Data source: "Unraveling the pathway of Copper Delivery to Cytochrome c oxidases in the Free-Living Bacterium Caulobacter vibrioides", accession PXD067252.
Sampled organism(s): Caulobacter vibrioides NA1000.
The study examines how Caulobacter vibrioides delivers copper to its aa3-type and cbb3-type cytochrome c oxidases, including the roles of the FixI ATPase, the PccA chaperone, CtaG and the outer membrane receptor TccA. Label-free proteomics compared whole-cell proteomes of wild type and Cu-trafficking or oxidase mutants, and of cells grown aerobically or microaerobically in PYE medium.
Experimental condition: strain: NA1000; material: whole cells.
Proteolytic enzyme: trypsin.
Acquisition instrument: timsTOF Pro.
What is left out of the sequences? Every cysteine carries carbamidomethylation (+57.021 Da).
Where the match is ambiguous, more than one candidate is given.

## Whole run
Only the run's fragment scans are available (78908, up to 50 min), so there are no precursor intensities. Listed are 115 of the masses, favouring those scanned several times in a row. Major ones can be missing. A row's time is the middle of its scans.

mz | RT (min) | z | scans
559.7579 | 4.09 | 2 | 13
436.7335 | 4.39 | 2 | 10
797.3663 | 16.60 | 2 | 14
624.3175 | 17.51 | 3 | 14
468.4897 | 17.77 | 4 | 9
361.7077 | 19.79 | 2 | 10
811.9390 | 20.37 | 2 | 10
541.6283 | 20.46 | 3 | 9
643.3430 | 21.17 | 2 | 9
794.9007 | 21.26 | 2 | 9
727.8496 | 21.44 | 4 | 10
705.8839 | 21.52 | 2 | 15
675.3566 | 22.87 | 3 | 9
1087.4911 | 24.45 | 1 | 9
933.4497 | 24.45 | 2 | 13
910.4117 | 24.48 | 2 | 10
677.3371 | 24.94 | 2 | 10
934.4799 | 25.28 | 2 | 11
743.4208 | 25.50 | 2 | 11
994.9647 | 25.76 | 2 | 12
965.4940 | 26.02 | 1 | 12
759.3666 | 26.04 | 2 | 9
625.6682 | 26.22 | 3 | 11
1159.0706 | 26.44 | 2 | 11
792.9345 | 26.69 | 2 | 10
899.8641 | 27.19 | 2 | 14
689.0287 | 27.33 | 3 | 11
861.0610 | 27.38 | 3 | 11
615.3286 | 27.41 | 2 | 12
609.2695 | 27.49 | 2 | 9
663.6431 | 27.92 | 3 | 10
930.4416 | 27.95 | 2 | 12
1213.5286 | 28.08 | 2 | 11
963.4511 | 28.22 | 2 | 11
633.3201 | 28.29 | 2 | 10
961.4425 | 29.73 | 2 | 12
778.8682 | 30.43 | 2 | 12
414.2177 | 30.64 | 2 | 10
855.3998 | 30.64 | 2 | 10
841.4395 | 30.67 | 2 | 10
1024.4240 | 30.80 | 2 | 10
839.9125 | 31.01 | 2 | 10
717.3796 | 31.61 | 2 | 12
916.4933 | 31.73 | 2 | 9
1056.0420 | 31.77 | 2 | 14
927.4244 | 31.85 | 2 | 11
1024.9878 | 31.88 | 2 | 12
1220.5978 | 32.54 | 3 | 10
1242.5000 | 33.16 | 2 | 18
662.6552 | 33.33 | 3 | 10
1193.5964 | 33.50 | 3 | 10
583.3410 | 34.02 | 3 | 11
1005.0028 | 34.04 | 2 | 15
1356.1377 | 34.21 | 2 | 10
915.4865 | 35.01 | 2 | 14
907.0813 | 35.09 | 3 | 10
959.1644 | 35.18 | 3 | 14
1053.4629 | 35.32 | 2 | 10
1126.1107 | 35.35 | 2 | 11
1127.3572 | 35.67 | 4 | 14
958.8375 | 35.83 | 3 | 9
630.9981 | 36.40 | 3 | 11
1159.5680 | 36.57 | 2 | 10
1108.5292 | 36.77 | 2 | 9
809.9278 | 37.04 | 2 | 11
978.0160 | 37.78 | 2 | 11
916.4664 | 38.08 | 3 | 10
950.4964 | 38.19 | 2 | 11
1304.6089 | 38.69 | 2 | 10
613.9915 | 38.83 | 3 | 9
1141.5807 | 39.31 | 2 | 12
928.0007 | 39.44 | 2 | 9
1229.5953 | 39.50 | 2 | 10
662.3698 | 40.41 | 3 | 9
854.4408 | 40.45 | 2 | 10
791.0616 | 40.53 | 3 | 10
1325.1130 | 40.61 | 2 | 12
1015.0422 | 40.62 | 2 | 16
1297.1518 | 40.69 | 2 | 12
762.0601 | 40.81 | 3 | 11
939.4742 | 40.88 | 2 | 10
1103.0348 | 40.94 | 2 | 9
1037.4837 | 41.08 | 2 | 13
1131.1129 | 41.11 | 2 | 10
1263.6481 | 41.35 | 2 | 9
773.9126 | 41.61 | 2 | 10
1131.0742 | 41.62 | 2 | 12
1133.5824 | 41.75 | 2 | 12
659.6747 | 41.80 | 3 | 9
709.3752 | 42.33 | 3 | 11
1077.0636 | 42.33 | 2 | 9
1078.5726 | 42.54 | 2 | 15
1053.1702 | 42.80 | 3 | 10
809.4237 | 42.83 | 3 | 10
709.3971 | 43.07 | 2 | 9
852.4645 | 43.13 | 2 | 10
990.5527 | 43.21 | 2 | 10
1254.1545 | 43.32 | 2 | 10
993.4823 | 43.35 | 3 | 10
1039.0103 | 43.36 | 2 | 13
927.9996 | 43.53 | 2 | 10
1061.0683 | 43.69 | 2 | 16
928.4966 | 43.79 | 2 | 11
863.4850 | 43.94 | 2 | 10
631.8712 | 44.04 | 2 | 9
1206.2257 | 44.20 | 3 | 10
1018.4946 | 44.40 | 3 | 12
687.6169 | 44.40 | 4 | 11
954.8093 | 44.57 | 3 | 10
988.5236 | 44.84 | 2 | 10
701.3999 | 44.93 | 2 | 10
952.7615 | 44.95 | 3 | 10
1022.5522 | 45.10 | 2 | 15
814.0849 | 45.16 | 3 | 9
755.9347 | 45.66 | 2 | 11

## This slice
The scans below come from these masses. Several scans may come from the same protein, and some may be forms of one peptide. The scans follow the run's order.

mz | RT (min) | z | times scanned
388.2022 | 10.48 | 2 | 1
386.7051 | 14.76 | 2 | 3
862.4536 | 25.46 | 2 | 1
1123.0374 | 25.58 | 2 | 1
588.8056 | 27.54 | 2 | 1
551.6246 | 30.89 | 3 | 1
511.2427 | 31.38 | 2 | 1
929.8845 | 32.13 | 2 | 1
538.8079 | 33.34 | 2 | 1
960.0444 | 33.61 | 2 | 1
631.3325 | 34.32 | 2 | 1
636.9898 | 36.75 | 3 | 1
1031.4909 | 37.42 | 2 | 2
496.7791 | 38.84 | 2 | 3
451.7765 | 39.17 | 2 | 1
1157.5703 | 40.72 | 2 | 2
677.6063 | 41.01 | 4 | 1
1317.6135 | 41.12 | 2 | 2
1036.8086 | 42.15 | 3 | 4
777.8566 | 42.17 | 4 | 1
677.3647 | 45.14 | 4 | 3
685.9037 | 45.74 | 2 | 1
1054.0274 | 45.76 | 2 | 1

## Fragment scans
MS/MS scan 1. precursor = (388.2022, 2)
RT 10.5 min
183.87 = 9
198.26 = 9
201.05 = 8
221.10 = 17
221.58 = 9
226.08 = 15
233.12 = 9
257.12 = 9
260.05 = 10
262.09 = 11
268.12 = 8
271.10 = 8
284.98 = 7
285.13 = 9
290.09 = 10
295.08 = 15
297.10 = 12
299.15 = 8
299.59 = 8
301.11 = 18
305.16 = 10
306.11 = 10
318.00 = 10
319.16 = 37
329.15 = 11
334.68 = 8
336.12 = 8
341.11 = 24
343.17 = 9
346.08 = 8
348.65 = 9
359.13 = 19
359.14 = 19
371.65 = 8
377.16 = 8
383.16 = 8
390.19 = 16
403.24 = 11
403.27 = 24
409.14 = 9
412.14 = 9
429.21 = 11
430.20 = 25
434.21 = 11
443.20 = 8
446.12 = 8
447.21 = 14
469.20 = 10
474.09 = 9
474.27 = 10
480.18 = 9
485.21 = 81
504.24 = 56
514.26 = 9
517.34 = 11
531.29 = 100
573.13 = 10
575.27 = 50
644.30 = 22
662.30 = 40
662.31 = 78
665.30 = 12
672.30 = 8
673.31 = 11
Assignment: LSAGQGDK
P(correct): 0.99
Other candidates: -
Protein: Delta-aminolevulinic acid dehydratase (CCNA_01409, A0A0H3C809)
Assigned peaks: 319.16 is y3, 447.21 is y4, 504.24 is y5, 575.27 is y6, 662.31 is y7, 514.26 is b6, 429.21 is y4-18, 430.20 is y4-17, 644.30 is y7-18, 257.12 is int(AGQ), 301.11 is int(QGD)

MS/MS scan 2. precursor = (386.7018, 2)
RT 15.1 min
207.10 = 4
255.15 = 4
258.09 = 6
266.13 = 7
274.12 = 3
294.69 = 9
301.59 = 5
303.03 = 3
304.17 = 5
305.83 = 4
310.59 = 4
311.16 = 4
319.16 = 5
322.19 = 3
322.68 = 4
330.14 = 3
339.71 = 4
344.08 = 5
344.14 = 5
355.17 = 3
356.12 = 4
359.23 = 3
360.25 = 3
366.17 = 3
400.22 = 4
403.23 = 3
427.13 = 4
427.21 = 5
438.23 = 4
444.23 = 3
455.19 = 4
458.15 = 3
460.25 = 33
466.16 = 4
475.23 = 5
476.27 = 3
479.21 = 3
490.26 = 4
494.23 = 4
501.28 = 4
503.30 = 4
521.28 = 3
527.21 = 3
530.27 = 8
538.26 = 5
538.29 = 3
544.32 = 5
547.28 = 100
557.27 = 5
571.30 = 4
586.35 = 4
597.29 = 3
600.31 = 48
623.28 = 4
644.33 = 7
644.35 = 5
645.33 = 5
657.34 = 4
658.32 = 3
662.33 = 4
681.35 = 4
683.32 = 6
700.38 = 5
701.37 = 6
Assignment: AGPSGLDR
P(correct): 0.98
Other candidates: -
Protein: DNA repair protein RecN (CCNA_02062, A0A0H3C835)
Assigned peaks: 403.23 is y3, 460.25 is y4, 547.28 is y5, 644.33 is y6, 322.68 is y6(2+), 701.37 is y7

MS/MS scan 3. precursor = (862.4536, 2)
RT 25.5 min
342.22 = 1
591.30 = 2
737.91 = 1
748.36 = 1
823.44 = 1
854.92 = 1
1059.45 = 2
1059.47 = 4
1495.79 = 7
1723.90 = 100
Assignment: VEPLSPAQREEEIAR
P(correct): 0.60
Other candidates: another sequence or form (prob. 0.40)
Protein: DNA repair protein RecN (CCNA_02062, A0A0H3C835), if the peptide is right
Assigned peaks: 1495.79 is y13, 342.22 is y3-17, 591.30 is y10-17(2+), 1723.90 is parent

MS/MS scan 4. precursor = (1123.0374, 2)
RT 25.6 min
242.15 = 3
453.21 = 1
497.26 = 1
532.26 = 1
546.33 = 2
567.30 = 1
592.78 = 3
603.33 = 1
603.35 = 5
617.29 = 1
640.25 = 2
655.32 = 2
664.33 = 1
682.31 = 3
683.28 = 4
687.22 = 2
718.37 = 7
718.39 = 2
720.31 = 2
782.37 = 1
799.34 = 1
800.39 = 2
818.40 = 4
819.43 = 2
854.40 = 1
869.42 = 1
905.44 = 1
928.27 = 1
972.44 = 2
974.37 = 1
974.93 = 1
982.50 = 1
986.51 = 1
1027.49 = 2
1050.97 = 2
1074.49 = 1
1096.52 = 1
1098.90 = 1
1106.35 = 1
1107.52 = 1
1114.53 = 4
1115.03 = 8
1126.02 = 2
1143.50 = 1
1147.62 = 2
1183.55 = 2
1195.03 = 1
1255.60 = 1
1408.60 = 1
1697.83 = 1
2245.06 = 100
Assignment: VSLNSTNTSSASNYTN[+0.9840]GGTIQK
P(correct): 0.90
Other candidates: -
Protein: TadG/vWA-family protein CpaL (cpaL, A0A0H3C404)
Assigned peaks: 546.33 is y5, 603.35 is y6, 718.37 is y7, 819.43 is y8, 1096.52 is y10, 1183.55 is y11, 800.39 is b8-17, 1114.53 is parent-17(2+), 2245.06 is parent, 1115.03 is parent-17(2+) iso1

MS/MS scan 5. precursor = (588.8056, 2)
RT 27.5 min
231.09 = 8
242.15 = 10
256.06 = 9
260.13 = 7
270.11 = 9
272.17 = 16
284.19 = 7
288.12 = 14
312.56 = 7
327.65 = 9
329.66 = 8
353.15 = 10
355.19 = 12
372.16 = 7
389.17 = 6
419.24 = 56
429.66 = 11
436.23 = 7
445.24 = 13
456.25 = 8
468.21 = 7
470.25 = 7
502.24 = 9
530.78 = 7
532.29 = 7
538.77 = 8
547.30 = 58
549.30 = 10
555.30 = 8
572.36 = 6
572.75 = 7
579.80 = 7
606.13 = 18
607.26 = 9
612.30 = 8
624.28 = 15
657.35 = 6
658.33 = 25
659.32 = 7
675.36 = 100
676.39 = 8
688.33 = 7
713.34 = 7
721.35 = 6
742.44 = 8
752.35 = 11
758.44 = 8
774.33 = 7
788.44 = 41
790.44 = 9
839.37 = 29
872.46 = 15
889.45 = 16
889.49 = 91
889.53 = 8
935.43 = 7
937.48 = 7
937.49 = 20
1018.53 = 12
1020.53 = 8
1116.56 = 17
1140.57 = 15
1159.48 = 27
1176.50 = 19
Assignment: TGETLQQFPR
P(correct): 0.99
Other candidates: -
Protein: FlaG superfamily protein (CCNA_01529, A0A0H3C860)
Assigned peaks: 272.17 is y2, 419.24 is y3, 547.30 is y4, 675.36 is y5, 788.44 is y6, 889.49 is y7, 445.24 is y7(2+), 1018.53 is y8, 288.12 is b3, 389.17 is b4, 658.33 is y5-17, 872.46 is y7-17, 270.11 is b3-18, 612.30 is b6-18, 260.13 is a3, 579.80 is parent-18(2+), 242.15 is int(LQ)

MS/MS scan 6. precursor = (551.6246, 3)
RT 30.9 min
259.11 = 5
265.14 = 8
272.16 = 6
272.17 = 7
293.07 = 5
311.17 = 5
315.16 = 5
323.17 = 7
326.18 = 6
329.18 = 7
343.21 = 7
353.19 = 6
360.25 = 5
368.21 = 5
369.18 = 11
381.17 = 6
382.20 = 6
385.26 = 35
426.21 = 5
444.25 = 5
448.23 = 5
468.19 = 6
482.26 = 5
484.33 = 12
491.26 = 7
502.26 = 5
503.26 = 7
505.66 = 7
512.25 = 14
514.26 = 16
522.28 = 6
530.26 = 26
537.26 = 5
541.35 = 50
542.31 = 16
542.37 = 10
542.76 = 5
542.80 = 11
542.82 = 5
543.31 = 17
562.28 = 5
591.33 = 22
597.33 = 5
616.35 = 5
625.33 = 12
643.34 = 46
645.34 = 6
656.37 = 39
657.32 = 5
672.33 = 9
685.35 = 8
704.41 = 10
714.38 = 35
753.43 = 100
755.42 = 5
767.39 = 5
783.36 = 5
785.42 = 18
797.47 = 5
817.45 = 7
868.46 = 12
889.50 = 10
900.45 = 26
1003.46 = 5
Assignment: KDAAGSIAADPDGVIPR
P(correct): 0.99
Other candidates: -
Protein: Delta-aminolevulinic acid dehydratase (CCNA_01409, A0A0H3C809)
Assigned peaks: 272.17 is y2, 385.26 is y3, 484.33 is y4, 541.35 is y5, 656.37 is y6, 753.43 is y7, 868.46 is y8, 315.16 is b3, 530.26 is b6, 643.34 is b7, 714.38 is b8, 785.42 is b9, 900.45 is b10, 368.21 is y7-18(2+), 369.18 is b4-17, 426.21 is b5-17, 512.25 is b6-18, 625.33 is b7-18, 767.39 is b9-18, 502.26 is a6, 329.18 is int(AGSI)

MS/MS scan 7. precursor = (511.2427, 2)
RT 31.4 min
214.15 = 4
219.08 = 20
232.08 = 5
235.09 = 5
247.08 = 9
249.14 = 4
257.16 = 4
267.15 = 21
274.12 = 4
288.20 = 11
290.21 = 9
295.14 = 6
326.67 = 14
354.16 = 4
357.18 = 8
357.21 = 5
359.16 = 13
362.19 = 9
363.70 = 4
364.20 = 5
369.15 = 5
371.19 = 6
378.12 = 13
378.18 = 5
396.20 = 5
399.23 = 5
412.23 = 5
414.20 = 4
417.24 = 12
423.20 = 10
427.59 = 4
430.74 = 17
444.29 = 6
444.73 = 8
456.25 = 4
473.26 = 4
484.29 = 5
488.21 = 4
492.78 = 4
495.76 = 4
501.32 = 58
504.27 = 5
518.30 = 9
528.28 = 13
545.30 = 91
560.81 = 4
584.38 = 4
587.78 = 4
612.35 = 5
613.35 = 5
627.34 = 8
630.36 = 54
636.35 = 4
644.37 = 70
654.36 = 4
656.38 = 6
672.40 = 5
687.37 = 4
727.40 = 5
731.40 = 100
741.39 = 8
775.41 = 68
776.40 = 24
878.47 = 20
Assignment: DMMVQELR
P(correct): 0.99
Other candidates: -
Protein: DeoR-family transcriptional regulator (CCNA_01151, A0A0H3C5Q6)
Assigned peaks: 288.20 is y2, 417.24 is y3, 545.30 is y4, 644.37 is y5, 775.41 is y6, 247.08 is b2, 378.12 is b3, 399.23 is y3-18, 528.28 is y4-17, 627.34 is y5-17, 444.73 is y7-18(2+), 219.08 is a2, 357.18 is int(VQE), 371.19 is int(QEL)

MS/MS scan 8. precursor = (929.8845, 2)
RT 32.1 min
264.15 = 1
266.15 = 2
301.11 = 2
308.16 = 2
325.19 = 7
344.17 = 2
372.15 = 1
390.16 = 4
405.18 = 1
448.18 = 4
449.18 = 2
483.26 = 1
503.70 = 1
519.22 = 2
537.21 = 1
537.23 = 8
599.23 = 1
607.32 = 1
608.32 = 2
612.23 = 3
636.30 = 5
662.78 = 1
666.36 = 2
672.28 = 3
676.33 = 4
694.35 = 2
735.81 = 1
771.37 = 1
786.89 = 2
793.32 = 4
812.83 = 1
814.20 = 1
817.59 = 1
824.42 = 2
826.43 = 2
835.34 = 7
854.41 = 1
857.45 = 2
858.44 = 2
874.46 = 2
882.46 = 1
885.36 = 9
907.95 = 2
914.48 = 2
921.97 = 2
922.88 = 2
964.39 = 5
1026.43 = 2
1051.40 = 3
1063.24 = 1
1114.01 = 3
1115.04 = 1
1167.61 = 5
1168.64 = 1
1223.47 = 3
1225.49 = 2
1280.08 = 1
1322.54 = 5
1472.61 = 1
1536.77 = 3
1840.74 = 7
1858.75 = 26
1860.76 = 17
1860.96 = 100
Assignment: MRDGPDYESGDVFDGQA
P(correct): 0.99
Other candidates: -
Protein: FlaG superfamily protein (CCNA_01529, A0A0H3C860)
Assigned peaks: 390.16 is y4, 537.23 is y5, 636.30 is y6, 672.28 is b6, 835.34 is b7, 964.39 is b8, 1051.40 is b9, 1223.47 is b11, 612.23 is b11(2+), 1322.54 is b12, 885.36 is b16(2+), 372.15 is y4-18, 519.22 is y5-18, 1858.75 is parent

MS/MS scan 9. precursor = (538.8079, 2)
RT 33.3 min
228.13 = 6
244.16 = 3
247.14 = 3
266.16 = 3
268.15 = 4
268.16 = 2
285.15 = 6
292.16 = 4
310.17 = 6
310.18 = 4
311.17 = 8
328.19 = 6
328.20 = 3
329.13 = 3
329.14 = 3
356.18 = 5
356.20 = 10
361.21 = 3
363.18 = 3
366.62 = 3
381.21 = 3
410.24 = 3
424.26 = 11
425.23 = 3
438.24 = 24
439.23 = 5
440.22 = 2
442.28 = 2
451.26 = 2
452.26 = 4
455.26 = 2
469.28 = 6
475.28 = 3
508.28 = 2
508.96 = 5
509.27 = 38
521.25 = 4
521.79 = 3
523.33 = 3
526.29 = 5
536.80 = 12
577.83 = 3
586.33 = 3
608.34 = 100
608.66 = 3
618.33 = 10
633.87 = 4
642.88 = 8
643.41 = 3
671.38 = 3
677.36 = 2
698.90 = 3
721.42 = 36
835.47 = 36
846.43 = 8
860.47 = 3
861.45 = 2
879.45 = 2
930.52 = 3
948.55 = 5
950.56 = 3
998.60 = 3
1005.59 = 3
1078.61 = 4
Assignment: AGLNIVAGAYK
P(correct): 0.99
Other candidates: -
Protein: Alkanesulfonate monooxygenase (CCNA_01227, A0A0H3C8Y1)
Assigned peaks: 310.18 is y2, 381.21 is y3, 438.24 is y4, 509.27 is y5, 608.34 is y6, 721.42 is y7, 361.21 is y7(2+), 835.47 is y8, 948.55 is y9, 1005.59 is y10, 356.20 is b4, 469.28 is b5, 930.52 is b10, 452.26 is b5-17, 228.13 is int(LN)

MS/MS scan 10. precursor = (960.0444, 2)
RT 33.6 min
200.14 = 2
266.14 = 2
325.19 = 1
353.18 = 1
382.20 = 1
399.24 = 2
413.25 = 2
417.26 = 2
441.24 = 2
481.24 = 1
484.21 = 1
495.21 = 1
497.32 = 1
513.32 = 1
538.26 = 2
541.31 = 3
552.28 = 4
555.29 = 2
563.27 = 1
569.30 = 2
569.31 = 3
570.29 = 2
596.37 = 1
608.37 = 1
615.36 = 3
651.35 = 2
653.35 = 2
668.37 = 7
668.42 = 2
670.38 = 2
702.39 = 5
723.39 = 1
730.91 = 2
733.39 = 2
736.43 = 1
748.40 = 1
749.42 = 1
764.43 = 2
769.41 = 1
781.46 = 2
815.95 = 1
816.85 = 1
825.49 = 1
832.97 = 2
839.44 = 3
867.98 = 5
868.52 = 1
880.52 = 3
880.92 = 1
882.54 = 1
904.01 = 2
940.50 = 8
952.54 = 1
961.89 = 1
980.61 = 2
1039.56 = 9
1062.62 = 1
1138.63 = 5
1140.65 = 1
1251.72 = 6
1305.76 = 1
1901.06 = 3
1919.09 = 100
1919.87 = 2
Assignment: LAANAQVLVVTHSAQVAAR
P(correct): 0.99
Other candidates: -
Protein: DNA repair protein RecN (CCNA_02062, A0A0H3C835)
Assigned peaks: 615.36 is y6, 702.39 is y7, 839.44 is y8, 940.50 is y9, 1039.56 is y10, 1138.63 is y11, 1251.72 is y12, 867.98 is y17(2+), 441.24 is b5, 569.30 is b6, 668.37 is b7, 781.46 is b8, 880.52 is b9, 399.24 is y4-17, 730.91 is y14-18(2+), 353.18 is b4-17, 552.28 is b6-17, 651.35 is b7-17, 764.43 is b8-17, 1062.62 is b11-18, 413.25 is a5, 541.31 is a6, 1919.09 is parent

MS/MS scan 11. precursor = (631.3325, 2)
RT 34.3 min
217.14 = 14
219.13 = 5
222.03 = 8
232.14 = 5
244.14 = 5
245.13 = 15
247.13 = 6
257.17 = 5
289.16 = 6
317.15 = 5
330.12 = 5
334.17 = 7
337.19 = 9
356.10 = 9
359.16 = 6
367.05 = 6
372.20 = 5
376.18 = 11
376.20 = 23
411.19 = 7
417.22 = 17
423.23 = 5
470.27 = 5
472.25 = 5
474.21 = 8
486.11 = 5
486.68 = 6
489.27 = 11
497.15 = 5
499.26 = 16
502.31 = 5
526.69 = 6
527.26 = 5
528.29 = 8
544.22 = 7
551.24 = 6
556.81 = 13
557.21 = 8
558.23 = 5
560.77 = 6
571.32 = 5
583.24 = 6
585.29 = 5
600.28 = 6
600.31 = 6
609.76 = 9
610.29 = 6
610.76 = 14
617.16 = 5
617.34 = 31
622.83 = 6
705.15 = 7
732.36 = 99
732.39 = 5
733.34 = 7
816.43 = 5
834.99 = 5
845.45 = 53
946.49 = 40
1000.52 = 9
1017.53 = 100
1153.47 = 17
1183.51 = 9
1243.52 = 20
Assignment: MIATLDQISGGR
P(correct): 0.99
Other candidates: -
Protein: Alkanesulfonate monooxygenase (CCNA_01227, A0A0H3C8Y1)
Assigned peaks: 289.16 is y3, 376.20 is y4, 489.27 is y5, 617.34 is y6, 732.36 is y7, 845.45 is y8, 423.23 is y8(2+), 946.49 is y9, 1017.53 is y10, 417.22 is b4, 359.16 is y4-17, 472.25 is y5-17, 600.31 is y6-17, 556.81 is y11-18(2+), 217.14 is a2

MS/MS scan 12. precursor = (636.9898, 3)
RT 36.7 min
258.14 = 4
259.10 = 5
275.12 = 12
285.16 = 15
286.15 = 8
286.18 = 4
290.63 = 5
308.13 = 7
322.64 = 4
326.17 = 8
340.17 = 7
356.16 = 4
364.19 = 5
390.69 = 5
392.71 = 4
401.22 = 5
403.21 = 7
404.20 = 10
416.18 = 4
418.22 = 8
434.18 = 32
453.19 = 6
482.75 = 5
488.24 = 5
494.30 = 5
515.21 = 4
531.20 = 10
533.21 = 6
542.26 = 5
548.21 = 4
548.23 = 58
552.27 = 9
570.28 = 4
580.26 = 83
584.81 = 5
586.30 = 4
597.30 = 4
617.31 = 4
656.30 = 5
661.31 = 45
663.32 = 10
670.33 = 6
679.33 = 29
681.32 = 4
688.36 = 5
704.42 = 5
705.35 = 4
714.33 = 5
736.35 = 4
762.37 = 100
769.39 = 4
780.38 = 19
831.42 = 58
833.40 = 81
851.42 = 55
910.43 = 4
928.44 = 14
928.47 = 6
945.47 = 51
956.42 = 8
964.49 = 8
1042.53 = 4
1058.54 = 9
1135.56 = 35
Assignment: HHAAYVTALNGLLNGDDK
P(correct): 0.99
Other candidates: -
Protein: Superoxide dismutase (CCNA_03672, A0A0H3CDZ7)
Assigned peaks: 434.18 is y4, 548.23 is y5, 661.31 is y6, 831.42 is y8, 945.47 is y9, 1058.54 is y10, 275.12 is b2, 580.26 is b5, 290.63 is b5(2+), 679.33 is b6, 340.17 is b6(2+), 780.38 is b7, 390.69 is b7(2+), 851.42 is b8, 964.49 is b9, 482.75 is b9(2+), 1135.56 is b11, 416.18 is y4-18, 531.20 is y5-17, 322.64 is y6-17(2+), 928.44 is y9-17, 762.37 is b7-18, 833.40 is b8-18, 285.16 is int(LNG), 286.18 is int(TAL)

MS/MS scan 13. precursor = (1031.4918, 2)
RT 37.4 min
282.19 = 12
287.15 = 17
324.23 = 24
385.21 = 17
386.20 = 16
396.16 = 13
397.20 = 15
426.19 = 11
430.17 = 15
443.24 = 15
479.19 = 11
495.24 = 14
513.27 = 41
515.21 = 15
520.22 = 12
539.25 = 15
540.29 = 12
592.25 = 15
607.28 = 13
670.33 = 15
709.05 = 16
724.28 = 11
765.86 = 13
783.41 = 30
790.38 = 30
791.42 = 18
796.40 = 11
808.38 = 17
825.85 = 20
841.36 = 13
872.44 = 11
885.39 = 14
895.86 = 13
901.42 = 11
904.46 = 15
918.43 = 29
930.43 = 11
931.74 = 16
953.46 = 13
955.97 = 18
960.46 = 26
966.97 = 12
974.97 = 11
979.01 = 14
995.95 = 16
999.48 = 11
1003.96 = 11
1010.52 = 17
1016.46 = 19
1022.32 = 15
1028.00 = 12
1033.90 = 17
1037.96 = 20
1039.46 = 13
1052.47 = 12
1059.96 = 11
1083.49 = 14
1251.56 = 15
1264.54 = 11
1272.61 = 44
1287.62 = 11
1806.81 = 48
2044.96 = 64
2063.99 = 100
Assignment: AALEGANYQDVM[+15.9949]IMSYAAK
P(correct): 0.99
Other candidates: -
Protein: Delta-aminolevulinic acid dehydratase (CCNA_01409, A0A0H3C809)
Assigned peaks: 670.33 is y6, 783.41 is y7, 930.43 is y8, 1272.61 is y11, 1806.81 is y16, 960.46 is y17(2+), 995.95 is y18(2+), 385.21 is b4, 513.27 is b6, 790.38 is b8, 918.43 is b9

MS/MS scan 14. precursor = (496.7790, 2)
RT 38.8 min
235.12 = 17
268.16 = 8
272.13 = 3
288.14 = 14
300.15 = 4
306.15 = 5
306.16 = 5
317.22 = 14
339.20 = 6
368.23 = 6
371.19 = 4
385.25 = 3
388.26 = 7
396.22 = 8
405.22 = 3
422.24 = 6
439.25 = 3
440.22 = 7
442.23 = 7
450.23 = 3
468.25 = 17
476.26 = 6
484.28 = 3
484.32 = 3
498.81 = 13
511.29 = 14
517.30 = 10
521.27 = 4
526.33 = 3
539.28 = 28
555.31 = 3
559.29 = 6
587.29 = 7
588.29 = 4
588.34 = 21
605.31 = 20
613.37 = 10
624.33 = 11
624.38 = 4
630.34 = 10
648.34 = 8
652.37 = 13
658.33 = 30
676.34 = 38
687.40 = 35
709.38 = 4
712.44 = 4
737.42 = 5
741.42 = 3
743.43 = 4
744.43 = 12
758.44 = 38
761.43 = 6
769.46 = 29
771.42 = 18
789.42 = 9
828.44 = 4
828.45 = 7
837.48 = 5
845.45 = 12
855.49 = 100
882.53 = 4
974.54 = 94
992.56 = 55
Assignment: no peptide assigned

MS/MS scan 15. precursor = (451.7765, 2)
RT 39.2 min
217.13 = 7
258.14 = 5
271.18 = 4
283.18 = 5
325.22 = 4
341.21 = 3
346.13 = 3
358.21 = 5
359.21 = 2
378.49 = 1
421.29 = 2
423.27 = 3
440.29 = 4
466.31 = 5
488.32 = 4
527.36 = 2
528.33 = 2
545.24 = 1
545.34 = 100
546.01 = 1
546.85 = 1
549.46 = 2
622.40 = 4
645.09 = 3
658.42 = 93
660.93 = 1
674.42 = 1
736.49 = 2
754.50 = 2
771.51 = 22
Assignment: MLIGLSIR
P(correct): 0.99
Other candidates: -
Protein: DNA repair protein RecN (CCNA_02062, A0A0H3C835)
Assigned peaks: 488.32 is y4, 545.34 is y5, 658.42 is y6, 771.51 is y7, 358.21 is b3, 528.33 is b5, 271.18 is y2-17, 217.13 is a2, 258.14 is int(GLS)

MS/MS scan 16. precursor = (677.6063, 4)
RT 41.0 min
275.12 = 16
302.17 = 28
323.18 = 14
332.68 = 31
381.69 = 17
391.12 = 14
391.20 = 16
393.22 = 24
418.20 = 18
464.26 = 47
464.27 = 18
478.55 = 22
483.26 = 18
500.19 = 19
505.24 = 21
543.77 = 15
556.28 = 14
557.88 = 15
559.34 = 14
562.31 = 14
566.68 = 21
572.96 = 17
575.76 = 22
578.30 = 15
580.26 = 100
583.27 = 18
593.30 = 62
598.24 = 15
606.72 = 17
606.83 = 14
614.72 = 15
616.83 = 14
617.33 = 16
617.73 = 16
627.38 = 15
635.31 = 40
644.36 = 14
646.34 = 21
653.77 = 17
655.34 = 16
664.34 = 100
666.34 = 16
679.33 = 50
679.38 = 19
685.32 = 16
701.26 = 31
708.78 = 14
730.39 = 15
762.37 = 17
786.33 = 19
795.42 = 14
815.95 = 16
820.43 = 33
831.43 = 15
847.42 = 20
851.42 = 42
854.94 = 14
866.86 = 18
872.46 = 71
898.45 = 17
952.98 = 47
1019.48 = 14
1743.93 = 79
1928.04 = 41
Assignment: HHAAYVTALNGLLN[+0.9840]GDDKGSLEAVIK
P(correct): 0.45
Other candidates: HHAAYVTALN[+0.9840]GLLNGDDKGSLEAVIK (prob. 0.15); another sequence or form (prob. 0.40)
Protein: Superoxide dismutase (CCNA_03672, A0A0H3CDZ7), if the peptide is right
Assigned peaks (best match): 559.34 is y5, 730.39 is y14(2+), 1743.93 is y17, 872.46 is y17(2+), 1928.04 is y19, 275.12 is b2, 580.26 is b5, 679.33 is b6, 851.42 is b8, 762.37 is b7-18, 381.69 is b7-18(2+)

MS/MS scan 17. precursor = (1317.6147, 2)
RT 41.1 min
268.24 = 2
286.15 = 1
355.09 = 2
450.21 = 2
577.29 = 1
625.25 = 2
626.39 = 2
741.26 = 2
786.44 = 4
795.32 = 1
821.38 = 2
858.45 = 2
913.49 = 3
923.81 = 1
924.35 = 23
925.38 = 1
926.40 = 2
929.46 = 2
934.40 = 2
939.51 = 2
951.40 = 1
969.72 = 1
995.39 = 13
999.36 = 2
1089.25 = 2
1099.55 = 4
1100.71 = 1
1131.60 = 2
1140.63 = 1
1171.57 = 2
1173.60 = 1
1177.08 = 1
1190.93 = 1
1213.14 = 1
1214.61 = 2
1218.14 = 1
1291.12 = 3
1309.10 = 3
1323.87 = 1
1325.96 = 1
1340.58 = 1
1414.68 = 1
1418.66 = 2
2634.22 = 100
Assignment: LIEQGLMQADAGADILAPSDMM[+15.9949]DGR
P(correct): 0.35
Other candidates: LIEQGLMQADAGADILAPSDM[+15.9949]MDGR (prob. 0.25); another sequence or form (prob. 0.40)
Protein: Delta-aminolevulinic acid dehydratase (CCNA_01409, A0A0H3C809), if the peptide is right
Assigned peaks (best match): 625.25 is y5, 924.35 is y8, 995.39 is y9, 913.49 is b8, 1099.55 is b10, 1309.10 is parent-17(2+), 2634.22 is parent

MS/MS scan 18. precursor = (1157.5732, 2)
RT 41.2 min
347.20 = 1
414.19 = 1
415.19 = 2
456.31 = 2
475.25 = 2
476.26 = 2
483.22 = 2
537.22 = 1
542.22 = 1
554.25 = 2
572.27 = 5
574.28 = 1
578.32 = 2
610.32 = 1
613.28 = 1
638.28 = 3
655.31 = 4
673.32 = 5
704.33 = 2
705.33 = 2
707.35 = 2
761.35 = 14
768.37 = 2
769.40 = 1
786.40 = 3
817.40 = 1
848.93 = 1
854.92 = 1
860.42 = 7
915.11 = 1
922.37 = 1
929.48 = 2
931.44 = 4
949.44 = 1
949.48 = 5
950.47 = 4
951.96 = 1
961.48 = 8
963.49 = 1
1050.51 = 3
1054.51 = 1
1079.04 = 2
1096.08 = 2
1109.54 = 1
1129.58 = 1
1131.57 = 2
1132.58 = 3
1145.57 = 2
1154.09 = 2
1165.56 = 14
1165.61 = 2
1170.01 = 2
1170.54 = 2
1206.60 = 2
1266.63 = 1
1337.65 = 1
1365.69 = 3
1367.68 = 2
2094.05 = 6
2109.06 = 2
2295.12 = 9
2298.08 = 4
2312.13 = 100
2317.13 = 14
Assignment: ASANDITLYTVGFTVGNDQTAR
P(correct): 0.99
Other candidates: -
Protein: TadG/vWA-family protein CpaL (cpaL, A0A0H3C404)
Assigned peaks: 347.20 is y3, 704.33 is y6, 761.35 is y7, 860.42 is y8, 961.48 is y9, 1165.56 is y11, 1365.69 is y13, 572.27 is b6, 673.32 is b7, 786.40 is b8, 949.48 is b9, 1050.51 is b10, 1206.60 is b12, 574.28 is y11-18(2+), 554.25 is b6-18, 655.31 is b7-18, 931.44 is b9-18, 1131.57 is b11-18

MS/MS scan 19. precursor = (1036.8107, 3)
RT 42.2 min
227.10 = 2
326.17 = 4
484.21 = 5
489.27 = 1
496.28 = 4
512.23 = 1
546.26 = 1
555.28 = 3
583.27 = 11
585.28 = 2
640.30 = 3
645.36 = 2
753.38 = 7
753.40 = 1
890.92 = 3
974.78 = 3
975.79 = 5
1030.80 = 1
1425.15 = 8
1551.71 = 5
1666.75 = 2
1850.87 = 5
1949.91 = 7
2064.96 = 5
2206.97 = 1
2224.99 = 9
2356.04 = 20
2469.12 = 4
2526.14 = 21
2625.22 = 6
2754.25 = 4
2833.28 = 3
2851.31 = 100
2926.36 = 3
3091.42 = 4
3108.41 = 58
Assignment: DAAPEVGIMCDVALDPFTDHGHDGVVEGGK
P(correct): 0.99
Other candidates: -
Protein: Delta-aminolevulinic acid dehydratase (CCNA_01409, A0A0H3C809)
Assigned peaks: 489.27 is y5, 645.36 is y7, 546.26 is y11(2+), 1551.71 is y15, 1666.75 is y16, 1850.87 is y18, 2064.96 is y20, 2224.99 is y21, 2356.04 is y22, 2469.12 is y23, 2526.14 is y24, 2625.22 is y25, 2754.25 is y26, 2851.31 is y27, 974.78 is y28(3+), 484.21 is b5, 583.27 is b6, 640.30 is b7, 753.38 is b8, 2206.97 is y21-18, 2833.28 is y27-18, 555.28 is a6, 1030.80 is parent-18(3+), 3108.41 is parent, 227.10 is int(PE), 326.17 is int(PEV), 496.28 is int(PEVGI)

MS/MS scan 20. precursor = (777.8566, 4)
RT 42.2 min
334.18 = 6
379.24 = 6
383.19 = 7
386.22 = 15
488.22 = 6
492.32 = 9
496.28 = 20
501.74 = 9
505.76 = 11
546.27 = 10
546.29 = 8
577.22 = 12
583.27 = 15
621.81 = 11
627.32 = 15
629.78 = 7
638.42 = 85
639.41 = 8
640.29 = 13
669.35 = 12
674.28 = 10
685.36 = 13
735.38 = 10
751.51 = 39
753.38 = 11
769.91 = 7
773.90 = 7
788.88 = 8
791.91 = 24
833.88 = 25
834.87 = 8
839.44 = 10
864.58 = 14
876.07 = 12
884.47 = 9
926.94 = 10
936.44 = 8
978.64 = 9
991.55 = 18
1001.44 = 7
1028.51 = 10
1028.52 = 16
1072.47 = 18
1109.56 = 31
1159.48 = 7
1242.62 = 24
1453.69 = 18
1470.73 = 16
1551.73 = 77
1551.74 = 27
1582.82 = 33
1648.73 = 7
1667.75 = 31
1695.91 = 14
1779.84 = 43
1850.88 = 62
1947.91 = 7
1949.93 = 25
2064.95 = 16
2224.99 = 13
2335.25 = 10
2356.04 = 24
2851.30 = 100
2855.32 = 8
Same neutral mass as scan 19, at another charge and at about the same time. The peaks in common include that scan's b8, y11(2+), y15, y18, y20, y21, y22 and y27.
Assignment: DAAPEVGIMCDVALDPFTDHGHDGVVEGGK
P(correct): 0.90
Other candidates: -
Protein: Delta-aminolevulinic acid dehydratase (CCNA_01409, A0A0H3C809)
Assigned peaks: 546.27 is y11(2+), 1551.73 is y15, 833.88 is y16(2+), 1779.84 is y17, 1850.88 is y18, 1949.93 is y19, 2064.95 is y20, 2224.99 is y21, 2356.04 is y22, 2851.30 is y27, 583.27 is b6, 640.29 is b7, 753.38 is b8, 1159.48 is b11, 936.44 is y10-18, 1648.73 is y16-18, 383.19 is int(PEVG), 496.28 is int(PEVGI), 627.32 is int(PEVGIM)
Looks chimeric with: RQTPTTQAGSVDLNLIPPALIK (3+), giving 386.22 is b3, 638.42 is y6, 685.36 is b6, 751.51 is y7, 978.64 is y9, 1028.51 is b10, 1582.82 is b15, 1695.91 is b16

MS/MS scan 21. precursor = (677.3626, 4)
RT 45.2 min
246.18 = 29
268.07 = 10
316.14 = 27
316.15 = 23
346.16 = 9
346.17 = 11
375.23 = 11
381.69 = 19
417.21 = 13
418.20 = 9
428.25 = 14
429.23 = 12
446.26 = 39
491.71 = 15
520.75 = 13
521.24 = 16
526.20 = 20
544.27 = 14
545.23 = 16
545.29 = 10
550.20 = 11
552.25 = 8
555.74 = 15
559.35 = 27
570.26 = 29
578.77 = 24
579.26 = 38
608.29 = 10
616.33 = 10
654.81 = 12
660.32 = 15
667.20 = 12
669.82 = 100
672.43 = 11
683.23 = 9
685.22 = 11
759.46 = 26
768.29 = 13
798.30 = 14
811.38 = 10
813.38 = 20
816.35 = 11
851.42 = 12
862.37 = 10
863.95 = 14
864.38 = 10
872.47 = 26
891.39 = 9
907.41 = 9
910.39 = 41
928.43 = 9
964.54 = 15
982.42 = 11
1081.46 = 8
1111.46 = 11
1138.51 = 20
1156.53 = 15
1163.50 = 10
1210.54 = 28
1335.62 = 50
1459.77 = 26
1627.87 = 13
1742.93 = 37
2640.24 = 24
Assignment: HHAAYVTALNGLLNGDDKGSLEAVIK
P(correct): 0.90
Other candidates: -
Protein: Superoxide dismutase (CCNA_03672, A0A0H3CDZ7)
Assigned peaks: 559.35 is y5, 672.43 is y6, 759.46 is y7, 616.33 is y12(2+), 1742.93 is y17, 346.16 is b3, 417.21 is b4, 851.42 is b8, 381.69 is b7-18(2+)

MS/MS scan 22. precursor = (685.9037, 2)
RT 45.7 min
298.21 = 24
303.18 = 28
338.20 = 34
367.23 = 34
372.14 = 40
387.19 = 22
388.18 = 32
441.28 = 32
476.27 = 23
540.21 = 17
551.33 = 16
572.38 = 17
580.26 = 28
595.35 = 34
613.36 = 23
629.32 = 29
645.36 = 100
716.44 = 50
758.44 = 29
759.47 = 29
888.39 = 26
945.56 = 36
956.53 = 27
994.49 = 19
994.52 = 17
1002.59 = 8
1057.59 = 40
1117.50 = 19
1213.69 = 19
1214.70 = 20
Assignment: SIILDALGLATGAR
P(correct): 0.90
Other candidates: -
Protein: DNA repair protein RecN (CCNA_02062, A0A0H3C835)
Assigned peaks: 303.18 is y3, 645.36 is y7, 758.44 is y8, 1057.59 is y11, 613.36 is b6, 595.35 is b6-18

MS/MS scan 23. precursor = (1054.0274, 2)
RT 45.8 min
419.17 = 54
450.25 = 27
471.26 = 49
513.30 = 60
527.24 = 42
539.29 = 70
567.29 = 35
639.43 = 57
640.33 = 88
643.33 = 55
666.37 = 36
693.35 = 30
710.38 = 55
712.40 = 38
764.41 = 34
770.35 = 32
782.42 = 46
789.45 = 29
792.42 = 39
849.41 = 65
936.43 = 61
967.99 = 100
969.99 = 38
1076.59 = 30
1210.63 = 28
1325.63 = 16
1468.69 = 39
Assignment: TAPGAELAAAIDATFGGM[+15.9949]DALK
P(correct): 0.60
Other candidates: another sequence or form (prob. 0.40)
Protein: Superoxide dismutase (CCNA_03672, A0A0H3CDZ7), if the peptide is right
Assigned peaks: 1325.63 is y13, 967.99 is y20(2+), 527.24 is b6, 640.33 is b7, 782.42 is b9, 693.35 is b8-18

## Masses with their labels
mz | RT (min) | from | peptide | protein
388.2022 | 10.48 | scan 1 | LSAGQGDK | Delta-aminolevulinic acid dehydratase (A0A0H3C809)
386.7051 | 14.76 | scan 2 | AGPSGLDR | DNA repair protein RecN (A0A0H3C835)
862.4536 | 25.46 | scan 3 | VEPLSPAQREEEIAR (uncertain) | DNA repair protein RecN (A0A0H3C835), if the peptide is right
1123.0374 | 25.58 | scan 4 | VSLNSTNTSSASNYTN[+0.9840]GGTIQK | cpaL
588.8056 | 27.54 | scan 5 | TGETLQQFPR | FlaG superfamily protein (A0A0H3C860)
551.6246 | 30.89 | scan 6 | KDAAGSIAADPDGVIPR | Delta-aminolevulinic acid dehydratase (A0A0H3C809)
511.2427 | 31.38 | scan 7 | DMMVQELR | DeoR-family transcriptional regulator (A0A0H3C5Q6)
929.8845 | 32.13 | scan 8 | MRDGPDYESGDVFDGQA | FlaG superfamily protein (A0A0H3C860)
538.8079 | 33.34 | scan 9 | AGLNIVAGAYK | Alkanesulfonate monooxygenase (A0A0H3C8Y1)
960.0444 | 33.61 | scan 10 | LAANAQVLVVTHSAQVAAR | DNA repair protein RecN (A0A0H3C835)
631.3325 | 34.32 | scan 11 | MIATLDQISGGR | Alkanesulfonate monooxygenase (A0A0H3C8Y1)
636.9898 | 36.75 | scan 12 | HHAAYVTALNGLLNGDDK | Superoxide dismutase (A0A0H3CDZ7)
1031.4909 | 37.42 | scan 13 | AALEGANYQDVM[+15.9949]IMSYAAK | Delta-aminolevulinic acid dehydratase (A0A0H3C809)
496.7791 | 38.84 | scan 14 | no label | -
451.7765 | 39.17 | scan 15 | MLIGLSIR | DNA repair protein RecN (A0A0H3C835)
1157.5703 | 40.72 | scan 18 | ASANDITLYTVGFTVGNDQTAR | cpaL
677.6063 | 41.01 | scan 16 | HHAAYVTALNGLLN[+0.9840]GDDKGSLEAVIK (only a guess) | Superoxide dismutase (A0A0H3CDZ7), if the peptide is right
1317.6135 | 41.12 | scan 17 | LIEQGLMQADAGADILAPSDMM[+15.9949]DGR (only a guess) | Delta-aminolevulinic acid dehydratase (A0A0H3C809), if the peptide is right
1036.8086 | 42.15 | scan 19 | DAAPEVGIMCDVALDPFTDHGHDGVVEGGK | Delta-aminolevulinic acid dehydratase (A0A0H3C809)
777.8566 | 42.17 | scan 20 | DAAPEVGIMCDVALDPFTDHGHDGVVEGGK | Delta-aminolevulinic acid dehydratase (A0A0H3C809)
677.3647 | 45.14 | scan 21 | HHAAYVTALNGLLNGDDKGSLEAVIK | Superoxide dismutase (A0A0H3CDZ7)
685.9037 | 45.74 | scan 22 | SIILDALGLATGAR | DNA repair protein RecN (A0A0H3C835)
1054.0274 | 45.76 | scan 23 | TAPGAELAAAIDATFGGM[+15.9949]DALK (uncertain) | Superoxide dismutase (A0A0H3CDZ7), if the peptide is right

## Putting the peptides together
- Scans 1, 6, 13, 19 and 20: 4 peptides of Delta-aminolevulinic acid dehydratase (CCNA_01409, A0A0H3C809). These scans cover residues 92-108, 115-144, 184-202 and 220-227 of its 334 residues. Scan 17 may belong here too.
- Scans 2, 10, 15 and 22: 4 peptides of DNA repair protein RecN (CCNA_02062, A0A0H3C835). These scans cover residues 1-8, 36-49, 415-422 and 493-511 of its 568 residues. Scan 3 may belong here too.
- Scans 4 and 18: 2 peptides of TadG/vWA-family protein CpaL (cpaL, A0A0H3C404). These scans cover residues 288-309 and 565-586 of its 626 residues.
- Scans 5 and 8: 2 peptides of FlaG superfamily protein (CCNA_01529, A0A0H3C860). These scans cover residues 91-100 and 106-122 of its 122 residues.
- Scans 9 and 11: 2 peptides of Alkanesulfonate monooxygenase (CCNA_01227, A0A0H3C8Y1). These scans cover residues 109-131 of its 355 residues.
- Scans 12 and 21: 2 peptides of Superoxide dismutase (CCNA_03672, A0A0H3CDZ7). These scans cover residues 31-56 of its 206 residues. Scans 16 and 23 may belong here too.